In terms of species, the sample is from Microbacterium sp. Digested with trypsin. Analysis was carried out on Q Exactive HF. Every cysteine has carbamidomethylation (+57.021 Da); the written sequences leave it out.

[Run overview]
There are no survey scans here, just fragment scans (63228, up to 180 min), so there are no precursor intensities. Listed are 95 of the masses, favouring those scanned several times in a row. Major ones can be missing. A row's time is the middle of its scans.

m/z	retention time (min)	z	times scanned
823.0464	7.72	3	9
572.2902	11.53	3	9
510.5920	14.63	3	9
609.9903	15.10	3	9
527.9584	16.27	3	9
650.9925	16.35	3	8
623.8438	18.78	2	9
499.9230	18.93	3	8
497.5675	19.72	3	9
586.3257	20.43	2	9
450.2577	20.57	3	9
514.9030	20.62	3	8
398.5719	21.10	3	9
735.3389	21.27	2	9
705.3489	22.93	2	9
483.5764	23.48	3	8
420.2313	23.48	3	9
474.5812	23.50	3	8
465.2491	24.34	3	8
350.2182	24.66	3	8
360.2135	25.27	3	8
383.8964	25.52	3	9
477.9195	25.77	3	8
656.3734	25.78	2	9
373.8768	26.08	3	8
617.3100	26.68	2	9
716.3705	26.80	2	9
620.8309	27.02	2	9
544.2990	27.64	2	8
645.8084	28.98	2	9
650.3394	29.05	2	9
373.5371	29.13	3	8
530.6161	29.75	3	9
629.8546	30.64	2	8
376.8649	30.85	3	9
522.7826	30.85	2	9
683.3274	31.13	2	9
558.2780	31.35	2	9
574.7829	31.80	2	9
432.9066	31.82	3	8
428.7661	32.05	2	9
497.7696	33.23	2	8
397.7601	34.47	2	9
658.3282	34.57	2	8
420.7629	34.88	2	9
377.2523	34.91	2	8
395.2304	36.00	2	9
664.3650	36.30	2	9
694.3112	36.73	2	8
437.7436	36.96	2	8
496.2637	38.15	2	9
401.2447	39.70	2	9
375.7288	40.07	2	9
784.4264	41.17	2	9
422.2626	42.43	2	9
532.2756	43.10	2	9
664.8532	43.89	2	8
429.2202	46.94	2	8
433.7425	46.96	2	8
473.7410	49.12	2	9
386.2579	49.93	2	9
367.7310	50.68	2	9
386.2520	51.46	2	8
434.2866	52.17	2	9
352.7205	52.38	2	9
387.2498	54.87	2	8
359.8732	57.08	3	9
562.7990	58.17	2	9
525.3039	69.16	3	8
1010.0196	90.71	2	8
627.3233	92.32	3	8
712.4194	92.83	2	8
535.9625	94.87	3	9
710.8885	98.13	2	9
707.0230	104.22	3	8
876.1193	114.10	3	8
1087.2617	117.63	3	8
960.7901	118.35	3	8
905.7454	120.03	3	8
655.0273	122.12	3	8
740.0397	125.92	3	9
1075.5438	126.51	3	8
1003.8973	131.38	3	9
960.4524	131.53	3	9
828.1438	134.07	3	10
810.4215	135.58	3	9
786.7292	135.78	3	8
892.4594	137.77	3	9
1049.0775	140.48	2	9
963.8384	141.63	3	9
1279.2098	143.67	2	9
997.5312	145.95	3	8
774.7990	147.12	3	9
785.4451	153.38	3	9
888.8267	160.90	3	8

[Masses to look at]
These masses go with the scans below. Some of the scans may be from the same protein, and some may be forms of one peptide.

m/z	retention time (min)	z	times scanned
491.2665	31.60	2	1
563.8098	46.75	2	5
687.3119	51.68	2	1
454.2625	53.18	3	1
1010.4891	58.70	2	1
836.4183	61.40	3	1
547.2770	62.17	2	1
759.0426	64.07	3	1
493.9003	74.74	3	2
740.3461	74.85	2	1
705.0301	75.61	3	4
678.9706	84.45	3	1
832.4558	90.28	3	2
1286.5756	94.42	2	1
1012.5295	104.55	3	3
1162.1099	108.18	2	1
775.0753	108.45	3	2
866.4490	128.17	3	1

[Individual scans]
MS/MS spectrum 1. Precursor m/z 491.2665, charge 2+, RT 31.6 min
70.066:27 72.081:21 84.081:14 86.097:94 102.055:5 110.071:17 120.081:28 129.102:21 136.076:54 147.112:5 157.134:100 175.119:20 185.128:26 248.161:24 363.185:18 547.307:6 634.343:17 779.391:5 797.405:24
Peak identities: 147.112 = y1 | 248.161 = y2 | 363.185 = y3 | 547.307 = y5 | 634.343 = y6 | 797.405 = y7 | 185.128 = b2 | 129.102 = y1-H2O | 779.391 = y7-H2O | 157.134 = a2 | 84.081 = K-NH3 immonium | 86.097 = L/I immonium | 136.076 = Y immonium
Call: AIYSAIDTK
Est. probability: 99%

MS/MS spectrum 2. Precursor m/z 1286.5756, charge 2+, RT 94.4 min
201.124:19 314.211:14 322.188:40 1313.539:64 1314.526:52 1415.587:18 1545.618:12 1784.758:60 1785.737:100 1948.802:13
Peak identities: 322.188 = y2 | 1313.539 = y11 | 1545.618 = y13 | 1784.758 = y16 | 201.124 = b2 | 314.211 = b3
Call: TVLYFYPAAMTPGCTTEACDFR picked at isotope +1
Est. probability: 90%

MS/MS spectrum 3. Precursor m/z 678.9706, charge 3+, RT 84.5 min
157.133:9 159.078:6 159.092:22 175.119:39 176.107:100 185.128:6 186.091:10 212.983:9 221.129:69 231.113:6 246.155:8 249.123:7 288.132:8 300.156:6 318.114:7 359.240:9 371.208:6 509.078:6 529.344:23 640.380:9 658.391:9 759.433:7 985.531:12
Peak identities: -
Call: unassigned

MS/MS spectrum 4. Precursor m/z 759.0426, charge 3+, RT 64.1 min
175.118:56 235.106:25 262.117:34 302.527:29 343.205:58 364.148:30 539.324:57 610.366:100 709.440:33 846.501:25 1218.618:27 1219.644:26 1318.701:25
Peak identities: 175.118 = y1 | 343.205 = y3 | 539.324 = y5 | 610.366 = y6 | 709.440 = y7 | 846.501 = y8 | 1218.618 = y11 | 262.117 = b3 | 235.106 = int(YA) | 364.148 = int(YAE)
Call: GGFYAEYAVVDQEHVAPVPAR
Est. probability: 90%

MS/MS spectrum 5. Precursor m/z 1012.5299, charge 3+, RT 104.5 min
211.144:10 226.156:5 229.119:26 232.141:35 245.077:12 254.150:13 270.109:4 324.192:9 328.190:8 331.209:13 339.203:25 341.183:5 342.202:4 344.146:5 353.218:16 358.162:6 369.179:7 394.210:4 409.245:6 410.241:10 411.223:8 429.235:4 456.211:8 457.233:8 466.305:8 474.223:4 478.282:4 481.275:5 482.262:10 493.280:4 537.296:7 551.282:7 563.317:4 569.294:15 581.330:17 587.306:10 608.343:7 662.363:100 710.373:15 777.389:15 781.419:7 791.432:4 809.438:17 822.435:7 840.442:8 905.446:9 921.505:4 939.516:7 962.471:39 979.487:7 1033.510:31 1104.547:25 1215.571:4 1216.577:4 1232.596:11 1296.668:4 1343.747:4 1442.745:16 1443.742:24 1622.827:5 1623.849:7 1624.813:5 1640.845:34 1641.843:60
Peak identities: 232.141 = y2 | 331.209 = y3 | 478.282 = y4 | 662.363 = y6 | 777.389 = y7 | 905.446 = y8 | 962.471 = y9 | 1033.510 = y10 | 1104.547 = y11 | 1232.596 = y12 | 1442.745 = y14 | 1640.845 = y16 | 229.119 = b2 | 342.202 = b3 | 429.235 = b4 | 587.306 = b6 | 840.442 = b9 | 939.516 = b10 | 1296.668 = b13 | 1215.571 = y12-NH3 | 1622.827 = y16-H2O | 324.192 = b3-H2O | 411.223 = b4-H2O | 569.294 = b6-H2O | 822.435 = b9-H2O | 921.505 = b10-H2O | 211.144 = int(PL) | 245.077 = int(DE) | 254.150 = int(PGV) | 328.190 = int(VLD) | 339.203 = int(PLQ) | 344.146 = int(DEV) | 353.218 = int(PGVV) | 358.162 = int(LDE) | 409.245 = int(PTPL) | 410.241 = int(PLQA) | 457.233 = int(VLDE) | 466.305 = int(PGVVL) | 481.275 = int(PLQAA) | 581.330 = int(PGVVLD) | 608.343 = int(PTPLQA) | 1216.577 = y12-NH3 13C | 1443.742 = y14 13C | 1641.843 = y16 13C
Call: EVLSSAPGVVLDEVPTPLQAAGQDPSFVGR
Est. probability: 99%

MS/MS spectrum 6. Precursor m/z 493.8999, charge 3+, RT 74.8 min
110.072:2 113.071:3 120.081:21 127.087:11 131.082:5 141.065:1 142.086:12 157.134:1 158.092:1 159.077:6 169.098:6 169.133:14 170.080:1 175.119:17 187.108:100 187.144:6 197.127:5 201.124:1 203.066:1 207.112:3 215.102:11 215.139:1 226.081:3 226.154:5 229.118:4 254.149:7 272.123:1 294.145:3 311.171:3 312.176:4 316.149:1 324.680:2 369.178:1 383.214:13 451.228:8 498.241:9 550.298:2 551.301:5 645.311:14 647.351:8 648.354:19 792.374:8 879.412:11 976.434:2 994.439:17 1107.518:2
Peak identities: 175.119 = y1 | 312.176 = y2 | 383.214 = y3 | 498.241 = y4 | 645.311 = y5 | 792.374 = y6 | 879.412 = y7 | 994.439 = y8 | 1107.518 = y9 | 215.102 = b2 | 272.123 = b3 | 158.092 = y1-NH3 | 976.434 = y8-H2O | 187.108 = a2 | 131.082 = int(GT-CO) | 141.065 = int(GT-H2O) | 159.077 = int(GT) | 187.144 = int(TI-CO) | 197.127 = int(TI-H2O) | 201.124 = int(ID-CO) | 203.066 = int(DS) | 215.139 = int(TI) | 229.118 = int(ID) | 316.149 = int(IDS) | 110.072 = H immonium | 120.081 = F immonium
Call: DVGTIDSFFDAHR
Est. probability: 99%

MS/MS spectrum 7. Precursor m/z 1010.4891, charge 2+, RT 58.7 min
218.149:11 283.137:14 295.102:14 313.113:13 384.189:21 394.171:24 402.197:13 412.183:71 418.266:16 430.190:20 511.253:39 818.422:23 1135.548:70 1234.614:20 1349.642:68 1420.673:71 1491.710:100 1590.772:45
Peak identities: 218.149 = y2 | 418.266 = y4 | 818.422 = y8 | 1135.548 = y11 | 1234.614 = y12 | 1349.642 = y13 | 1420.673 = y14 | 1491.710 = y15 | 1590.772 = y16 | 430.190 = b5 | 313.113 = b4-H2O | 412.183 = b5-H2O | 511.253 = b6-H2O | 402.197 = a5
Call: EGGSVVAADVSTEGLDDTVAK
Est. probability: 90%

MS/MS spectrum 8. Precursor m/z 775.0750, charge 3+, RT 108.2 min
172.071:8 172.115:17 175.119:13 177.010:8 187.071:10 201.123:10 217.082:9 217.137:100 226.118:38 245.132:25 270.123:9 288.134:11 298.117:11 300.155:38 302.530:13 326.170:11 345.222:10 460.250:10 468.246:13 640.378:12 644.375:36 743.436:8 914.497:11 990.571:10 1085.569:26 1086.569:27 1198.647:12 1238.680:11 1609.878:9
Peak identities: 175.119 = y1 | 345.222 = y3 | 460.250 = y4 | 644.375 = y6 | 743.436 = y7 | 914.497 = y9 | 1085.569 = y11 | 1198.647 = y12 | 298.117 = b2-H2O | 288.134 = a2 | 300.155 = int(LDA) | 326.170 = int(PLD) | 468.246 = int(PLDAA) | 1086.569 = y11 13C
Call: EWPLDAASVGVLGNGNVALDVAR
Est. probability: 90%

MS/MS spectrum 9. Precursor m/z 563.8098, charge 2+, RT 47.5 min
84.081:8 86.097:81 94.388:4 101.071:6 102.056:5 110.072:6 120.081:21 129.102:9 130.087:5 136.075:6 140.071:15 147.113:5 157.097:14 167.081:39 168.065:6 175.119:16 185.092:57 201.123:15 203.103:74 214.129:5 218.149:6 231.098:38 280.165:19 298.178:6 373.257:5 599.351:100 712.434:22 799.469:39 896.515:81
Peak identities: 175.119 = y1 | 373.257 = y3 | 599.351 = y5 | 712.434 = y6 | 799.469 = y7 | 896.515 = y8 | 231.098 = b2 | 203.103 = a2 | 157.097 = int(PS-CO) | 167.081 = int(PS-H2O) | 185.092 = int(PS) | 201.123 = int(SL) | 280.165 = int(PSL-H2O) | 298.178 = int(PSL) | 86.097 = L/I immonium | 102.056 = E immonium
Call: TEPSLPEVVR
Est. probability: 99%

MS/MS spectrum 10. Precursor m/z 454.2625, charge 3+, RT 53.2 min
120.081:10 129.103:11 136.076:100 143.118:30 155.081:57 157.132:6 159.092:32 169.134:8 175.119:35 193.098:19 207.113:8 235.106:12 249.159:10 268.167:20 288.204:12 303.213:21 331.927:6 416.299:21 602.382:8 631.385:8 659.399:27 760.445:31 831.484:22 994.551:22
Peak identities: 175.119 = y1 | 303.213 = y2 | 416.299 = y3 | 602.382 = y4 | 659.399 = y5 | 760.445 = y6 | 831.484 = y7 | 994.551 = y8 | 268.167 = b3 | 155.081 = int(PG) | 207.113 = int(YA-CO) | 235.106 = int(YA) | 136.076 = Y immonium | 159.092 = W immonium
Call: LPGVYATGWIKR
Est. probability: 70%
Close rivals: VPGIYATGWIKR (prob. 15%); IPGVYATGWIKR (prob. 10%)

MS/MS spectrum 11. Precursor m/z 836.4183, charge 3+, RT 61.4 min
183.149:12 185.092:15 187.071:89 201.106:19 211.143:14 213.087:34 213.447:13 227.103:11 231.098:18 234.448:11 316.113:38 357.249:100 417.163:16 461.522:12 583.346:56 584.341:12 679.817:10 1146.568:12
Peak identities: 357.249 = y3 | 583.346 = y5 | 187.071 = b2 | 316.113 = b3 | 417.163 = b4 | 183.149 = int(PI-CO) | 211.143 = int(PI) | 213.087 = int(ET-H2O) | 227.103 = int(PE) | 231.098 = int(ET)
Call: ADETPMGPTGRPYHGFPIPEPLK
Est. probability: 60%

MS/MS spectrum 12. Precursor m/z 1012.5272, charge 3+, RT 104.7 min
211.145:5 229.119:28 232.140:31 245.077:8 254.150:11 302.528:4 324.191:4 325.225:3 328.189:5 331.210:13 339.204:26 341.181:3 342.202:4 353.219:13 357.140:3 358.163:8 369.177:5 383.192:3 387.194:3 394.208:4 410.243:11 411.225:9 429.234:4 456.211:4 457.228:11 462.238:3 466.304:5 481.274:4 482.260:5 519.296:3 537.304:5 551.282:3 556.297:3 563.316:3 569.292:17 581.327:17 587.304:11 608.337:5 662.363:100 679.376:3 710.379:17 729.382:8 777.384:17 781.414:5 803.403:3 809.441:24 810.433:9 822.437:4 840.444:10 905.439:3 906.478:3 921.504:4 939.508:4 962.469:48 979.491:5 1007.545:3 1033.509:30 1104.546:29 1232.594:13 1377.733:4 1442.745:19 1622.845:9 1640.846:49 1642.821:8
Same precursor as scan 5 and at about the same time. Recurring here: that scan's y7, y8, y9, y10, y11, y12, y14 and y16.
Peak identities: 232.140 = y2 | 331.210 = y3 | 662.363 = y6 | 777.384 = y7 | 905.439 = y8 | 962.469 = y9 | 1033.509 = y10 | 1104.546 = y11 | 1232.594 = y12 | 1442.745 = y14 | 1640.846 = y16 | 229.119 = b2 | 342.202 = b3 | 429.234 = b4 | 587.304 = b6 | 840.444 = b9 | 939.508 = b10 | 1622.845 = y16-H2O | 324.191 = b3-H2O | 411.225 = b4-H2O | 569.292 = b6-H2O | 822.437 = b9-H2O | 921.504 = b10-H2O | 1377.733 = b14-H2O | 211.145 = int(PL) | 245.077 = int(DE) | 254.150 = int(PGV) | 328.189 = int(VLD) | 339.204 = int(PLQ) | 353.219 = int(PGVV) | 358.163 = int(LDE) | 410.243 = int(PLQA) | 457.228 = int(VLDE) | 466.304 = int(PGVVL) | 481.274 = int(PLQAA) | 537.304 = int(PTPLQ) | 581.327 = int(PGVVLD) | 608.337 = int(PTPLQA)
Call: EVLSSAPGVVLDEVPTPLQAAGQDPSFVGR
Est. probability: 98%

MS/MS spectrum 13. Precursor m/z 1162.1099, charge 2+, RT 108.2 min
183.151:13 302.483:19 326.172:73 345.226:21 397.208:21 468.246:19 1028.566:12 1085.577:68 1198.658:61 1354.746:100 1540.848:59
The same neutral mass as scan 8, in a different charge state and at about the same time. Recurring here: that scan's y3, y11 and y12.
Peak identities: 345.226 = y3 | 1028.566 = y10 | 1085.577 = y11 | 1198.658 = y12 | 1354.746 = y14 | 1540.848 = y16 | 326.172 = int(PLD) | 397.208 = int(PLDA) | 468.246 = int(PLDAA)
Call: EWPLDAASVGVLGNGNVALDVAR
Est. probability: 90%

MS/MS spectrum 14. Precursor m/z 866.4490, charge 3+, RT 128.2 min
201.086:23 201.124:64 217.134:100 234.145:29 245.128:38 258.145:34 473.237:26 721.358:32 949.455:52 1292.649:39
Peak identities: 234.145 = y2 | 721.358 = y7 | 949.455 = y9 | 1292.649 = y12 | 201.124 = b2 | 258.145 = b3 | 201.086 = int(EA) | 217.134 = int(PF-CO) | 245.128 = int(PF) | 473.237 = int(PFVE)
Call: SLGLTGFEATLSGAPFVEVMAEGVSK
Est. probability: 60%

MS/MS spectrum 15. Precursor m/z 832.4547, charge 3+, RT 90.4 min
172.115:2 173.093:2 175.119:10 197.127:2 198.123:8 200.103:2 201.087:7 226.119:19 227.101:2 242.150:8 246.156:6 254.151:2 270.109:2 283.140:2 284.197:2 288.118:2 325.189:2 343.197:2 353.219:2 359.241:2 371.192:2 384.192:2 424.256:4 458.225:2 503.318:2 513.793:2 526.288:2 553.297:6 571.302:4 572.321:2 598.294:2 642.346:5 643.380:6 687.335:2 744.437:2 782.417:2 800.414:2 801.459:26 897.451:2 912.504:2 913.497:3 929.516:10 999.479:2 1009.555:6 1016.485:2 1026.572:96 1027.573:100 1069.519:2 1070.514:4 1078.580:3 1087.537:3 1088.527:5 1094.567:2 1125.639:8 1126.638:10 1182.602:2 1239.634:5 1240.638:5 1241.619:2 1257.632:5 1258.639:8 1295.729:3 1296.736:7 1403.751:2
Peak identities: 175.119 = y1 | 246.156 = y2 | 359.241 = y3 | 744.437 = y7 | 801.459 = y8 | 929.516 = y9 | 1026.572 = y10 | 513.793 = y10^2 | 1125.639 = y11 | 242.150 = b3 | 371.192 = b4 | 458.225 = b5 | 642.346 = b7 | 1016.485 = b11 | 1087.537 = b12 | 1257.632 = b14 | 553.297 = b6-H2O | 1069.519 = b12-H2O | 1182.602 = b13-H2O | 1239.634 = b14-H2O | 343.197 = a4 | 173.093 = int(TA) | 197.127 = int(VP) | 198.123 = int(PQ-CO) | 201.087 = int(AE) | 226.119 = int(PQ) | 270.109 = int(AES-H2O) | 283.140 = int(PQG) | 284.197 = int(LGI) | 288.118 = int(AES) | 325.189 = int(VPQ) | 1027.573 = y10 13C | 1126.638 = y11 13C | 1240.638 = b14-H2O 13C | 1258.639 = b14 13C
Call: AVAESLAGSETALGIVPQGTGNLLAR
Est. probability: 99%

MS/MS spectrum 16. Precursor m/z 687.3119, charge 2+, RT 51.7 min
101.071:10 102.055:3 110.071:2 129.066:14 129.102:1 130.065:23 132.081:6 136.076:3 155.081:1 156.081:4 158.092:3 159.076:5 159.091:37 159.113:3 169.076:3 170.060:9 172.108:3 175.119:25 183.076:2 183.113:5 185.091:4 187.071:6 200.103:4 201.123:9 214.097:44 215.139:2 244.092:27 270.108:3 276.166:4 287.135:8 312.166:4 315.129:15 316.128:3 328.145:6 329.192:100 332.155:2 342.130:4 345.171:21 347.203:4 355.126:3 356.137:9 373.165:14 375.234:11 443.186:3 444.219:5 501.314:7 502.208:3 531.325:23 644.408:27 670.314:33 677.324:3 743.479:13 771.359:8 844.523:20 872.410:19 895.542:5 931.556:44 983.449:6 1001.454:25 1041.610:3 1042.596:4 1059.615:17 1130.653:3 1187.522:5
Peak identities: 175.119 = y1 | 329.192 = y3 | 444.219 = y4 | 287.135 = y5^2 | 670.314 = y6 | 771.359 = y7 | 872.410 = y8 | 1001.454 = y9 | 1187.522 = y10 | 373.165 = b2 | 502.208 = b3 | 158.092 = y1-NH3 | 312.166 = y3-NH3 | 983.449 = y9-H2O | 345.171 = a2 | 155.081 = int(PG) | 270.108 = int(DPG) | 316.128 = int(WE) | 342.130 = int(PED) | 102.055 = E immonium | 159.091 = W immonium
Call: WWETTPEDPGR
Est. probability: 99%
Probably mixed in: GADAQSTVIGVVTR (2+, m/z 687.37): 129.066 = b2 | 244.092 = b3 | 276.166 = y2 | 315.129 = b4 | 375.234 = y3 | 443.186 = b5 | 531.325 = y5 | 644.408 = y6 | 743.479 = y7 | 844.523 = y8 | 931.556 = y9 | 1059.615 = y10 | 1130.653 = y11

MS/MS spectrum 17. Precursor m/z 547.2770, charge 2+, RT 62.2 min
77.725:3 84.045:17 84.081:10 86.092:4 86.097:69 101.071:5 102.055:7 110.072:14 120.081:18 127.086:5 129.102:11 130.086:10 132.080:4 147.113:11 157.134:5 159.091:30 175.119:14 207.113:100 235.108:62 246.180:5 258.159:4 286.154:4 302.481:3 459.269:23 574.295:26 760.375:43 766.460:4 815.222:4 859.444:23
Peak identities: 175.119 = y1 | 459.269 = y4 | 574.295 = y5 | 760.375 = y6 | 859.444 = y7 | 235.108 = b2 | 207.113 = a2 | 258.159 = int(VW-CO) | 286.154 = int(VW) | 86.097 = L/I immonium | 120.081 = F immonium | 159.091 = W immonium
Call: SFVWDNGIR
Est. probability: 99%

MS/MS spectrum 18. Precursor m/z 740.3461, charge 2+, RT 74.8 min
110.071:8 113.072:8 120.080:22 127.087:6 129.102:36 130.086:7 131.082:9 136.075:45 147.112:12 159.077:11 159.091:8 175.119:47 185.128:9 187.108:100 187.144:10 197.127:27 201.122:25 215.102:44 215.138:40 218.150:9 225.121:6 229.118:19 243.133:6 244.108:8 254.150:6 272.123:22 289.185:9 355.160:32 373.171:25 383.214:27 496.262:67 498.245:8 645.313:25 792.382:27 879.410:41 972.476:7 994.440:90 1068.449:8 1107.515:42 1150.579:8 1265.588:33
Same neutral mass as scan 6, in a different charge state and at about the same time. Recurring here: scan 6's y1, y3, y4, y5, y6, y7, y8 and y9.
Peak identities: 175.119 = y1 | 383.214 = y3 | 498.245 = y4 | 645.313 = y5 | 792.382 = y6 | 879.410 = y7 | 994.440 = y8 | 1107.515 = y9 | 1265.588 = y11 | 215.102 = b2 | 272.123 = b3 | 373.171 = b4 | 355.160 = b4-H2O | 187.108 = a2 | 131.082 = int(GT-CO) | 159.077 = int(GT) | 187.144 = int(TI-CO) | 197.127 = int(TI-H2O) | 201.122 = int(ID-CO) | 215.138 = int(TI) | 229.118 = int(ID) | 110.071 = H immonium | 120.080 = F immonium
Call: DVGTIDSFFDAHR
Est. probability: 99%

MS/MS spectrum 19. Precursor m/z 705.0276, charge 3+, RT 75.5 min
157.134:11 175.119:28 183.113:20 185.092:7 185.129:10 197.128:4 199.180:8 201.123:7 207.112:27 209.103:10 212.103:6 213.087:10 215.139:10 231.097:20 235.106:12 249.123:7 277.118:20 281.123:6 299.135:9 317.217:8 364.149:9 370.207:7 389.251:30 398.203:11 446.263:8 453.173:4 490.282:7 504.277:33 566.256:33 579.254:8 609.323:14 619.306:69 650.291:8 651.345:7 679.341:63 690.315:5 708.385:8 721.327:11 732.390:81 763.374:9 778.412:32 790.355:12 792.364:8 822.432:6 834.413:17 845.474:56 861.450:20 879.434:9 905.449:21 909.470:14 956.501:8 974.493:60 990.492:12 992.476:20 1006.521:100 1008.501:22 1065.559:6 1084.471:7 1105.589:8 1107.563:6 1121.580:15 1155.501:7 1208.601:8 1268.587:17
Peak identities: 317.217 = y3 | 446.263 = y4 | 609.323 = y5 | 708.385 = y6 | 822.432 = y7 | 909.470 = y8 | 1006.521 = y9 | 1105.589 = y10 | 209.103 = b2 | 453.173 = b4 | 566.256 = b5 | 679.341 = b6 | 778.412 = b7 | 1008.501 = b9 | 1107.563 = b10 | 834.413 = b15^2 | 861.450 = b8-H2O | 990.492 = b9-H2O | 651.345 = a6 | 281.123 = int(PSN-H2O) | 299.135 = int(PSN) | 398.203 = int(VPSN)
Call: HAEDLLVTEVPSNVYEGLK
Est. probability: 90%
Probably mixed in: IAPHAGTDAASFELLDDTLR (3+, m/z 705.02): 175.119 = y1 | 185.129 = b2 | 389.251 = y3 | 504.277 = y4 | 619.306 = y5 | 732.390 = y6 | 763.374 = b8 | 845.474 = y7 | 905.449 = b10 | 992.476 = b11 | 1121.580 = y9 | 1268.587 = b13

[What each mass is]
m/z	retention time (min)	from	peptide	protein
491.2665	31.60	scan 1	AIYSAIDTK	-
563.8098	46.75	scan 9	TEPSLPEVVR	-
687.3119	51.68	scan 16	WWETTPEDPGR	Sphingosine kinase (A0A4Y4B5I1)
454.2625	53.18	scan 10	LPGVYATGWIKR (I or L uncertain)	a variant or close relative of ferredoxin--NADP(+) reductase (A0AAJ5SKX8)
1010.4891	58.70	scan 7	EGGSVVAADVSTEGLDDTVAK	-
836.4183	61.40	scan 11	ADETPMGPTGRPYHGFPIPEPLK (uncertain)	-
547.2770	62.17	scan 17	SFVWDNGIR	Sphingosine kinase (A0A4Y4B5I1)
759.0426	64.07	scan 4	GGFYAEYAVVDQEHVAPVPAR	-
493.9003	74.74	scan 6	DVGTIDSFFDAHR	-
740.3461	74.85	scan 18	DVGTIDSFFDAHR	-
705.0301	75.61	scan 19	HAEDLLVTEVPSNVYEGLK	-
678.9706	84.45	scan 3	unknown	-
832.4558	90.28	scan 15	AVAESLAGSETALGIVPQGTGNLLAR	Sphingosine kinase (A0A4Y4B5I1)
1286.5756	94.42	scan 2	TVLYFYPAAMTPGCTTEACDFR picked at isotope +1	-
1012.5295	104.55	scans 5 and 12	EVLSSAPGVVLDEVPTPLQAAGQDPSFVGR	-
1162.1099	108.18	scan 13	EWPLDAASVGVLGNGNVALDVAR	ferredoxin--NADP(+) reductase (A0AAJ5SKX8)
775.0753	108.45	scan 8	EWPLDAASVGVLGNGNVALDVAR	ferredoxin--NADP(+) reductase (A0AAJ5SKX8)
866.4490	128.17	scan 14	SLGLTGFEATLSGAPFVEVMAEGVSK (uncertain)	-

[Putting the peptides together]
- Scans 8, 10 and 13: 2 peptides of ferredoxin--NADP(+) reductase (PWF71_13845, A0AAJ5SKX8, Microbacterium maritypicum) or of its close relatives.
- Scans 15, 16 and 17: 3 peptides of Sphingosine kinase (MLI01_19900, A0A4Y4B5I1, Microbacterium maritypicum). These scans cover residues 42-52, 77-102 and 246-254 of its 312 residues.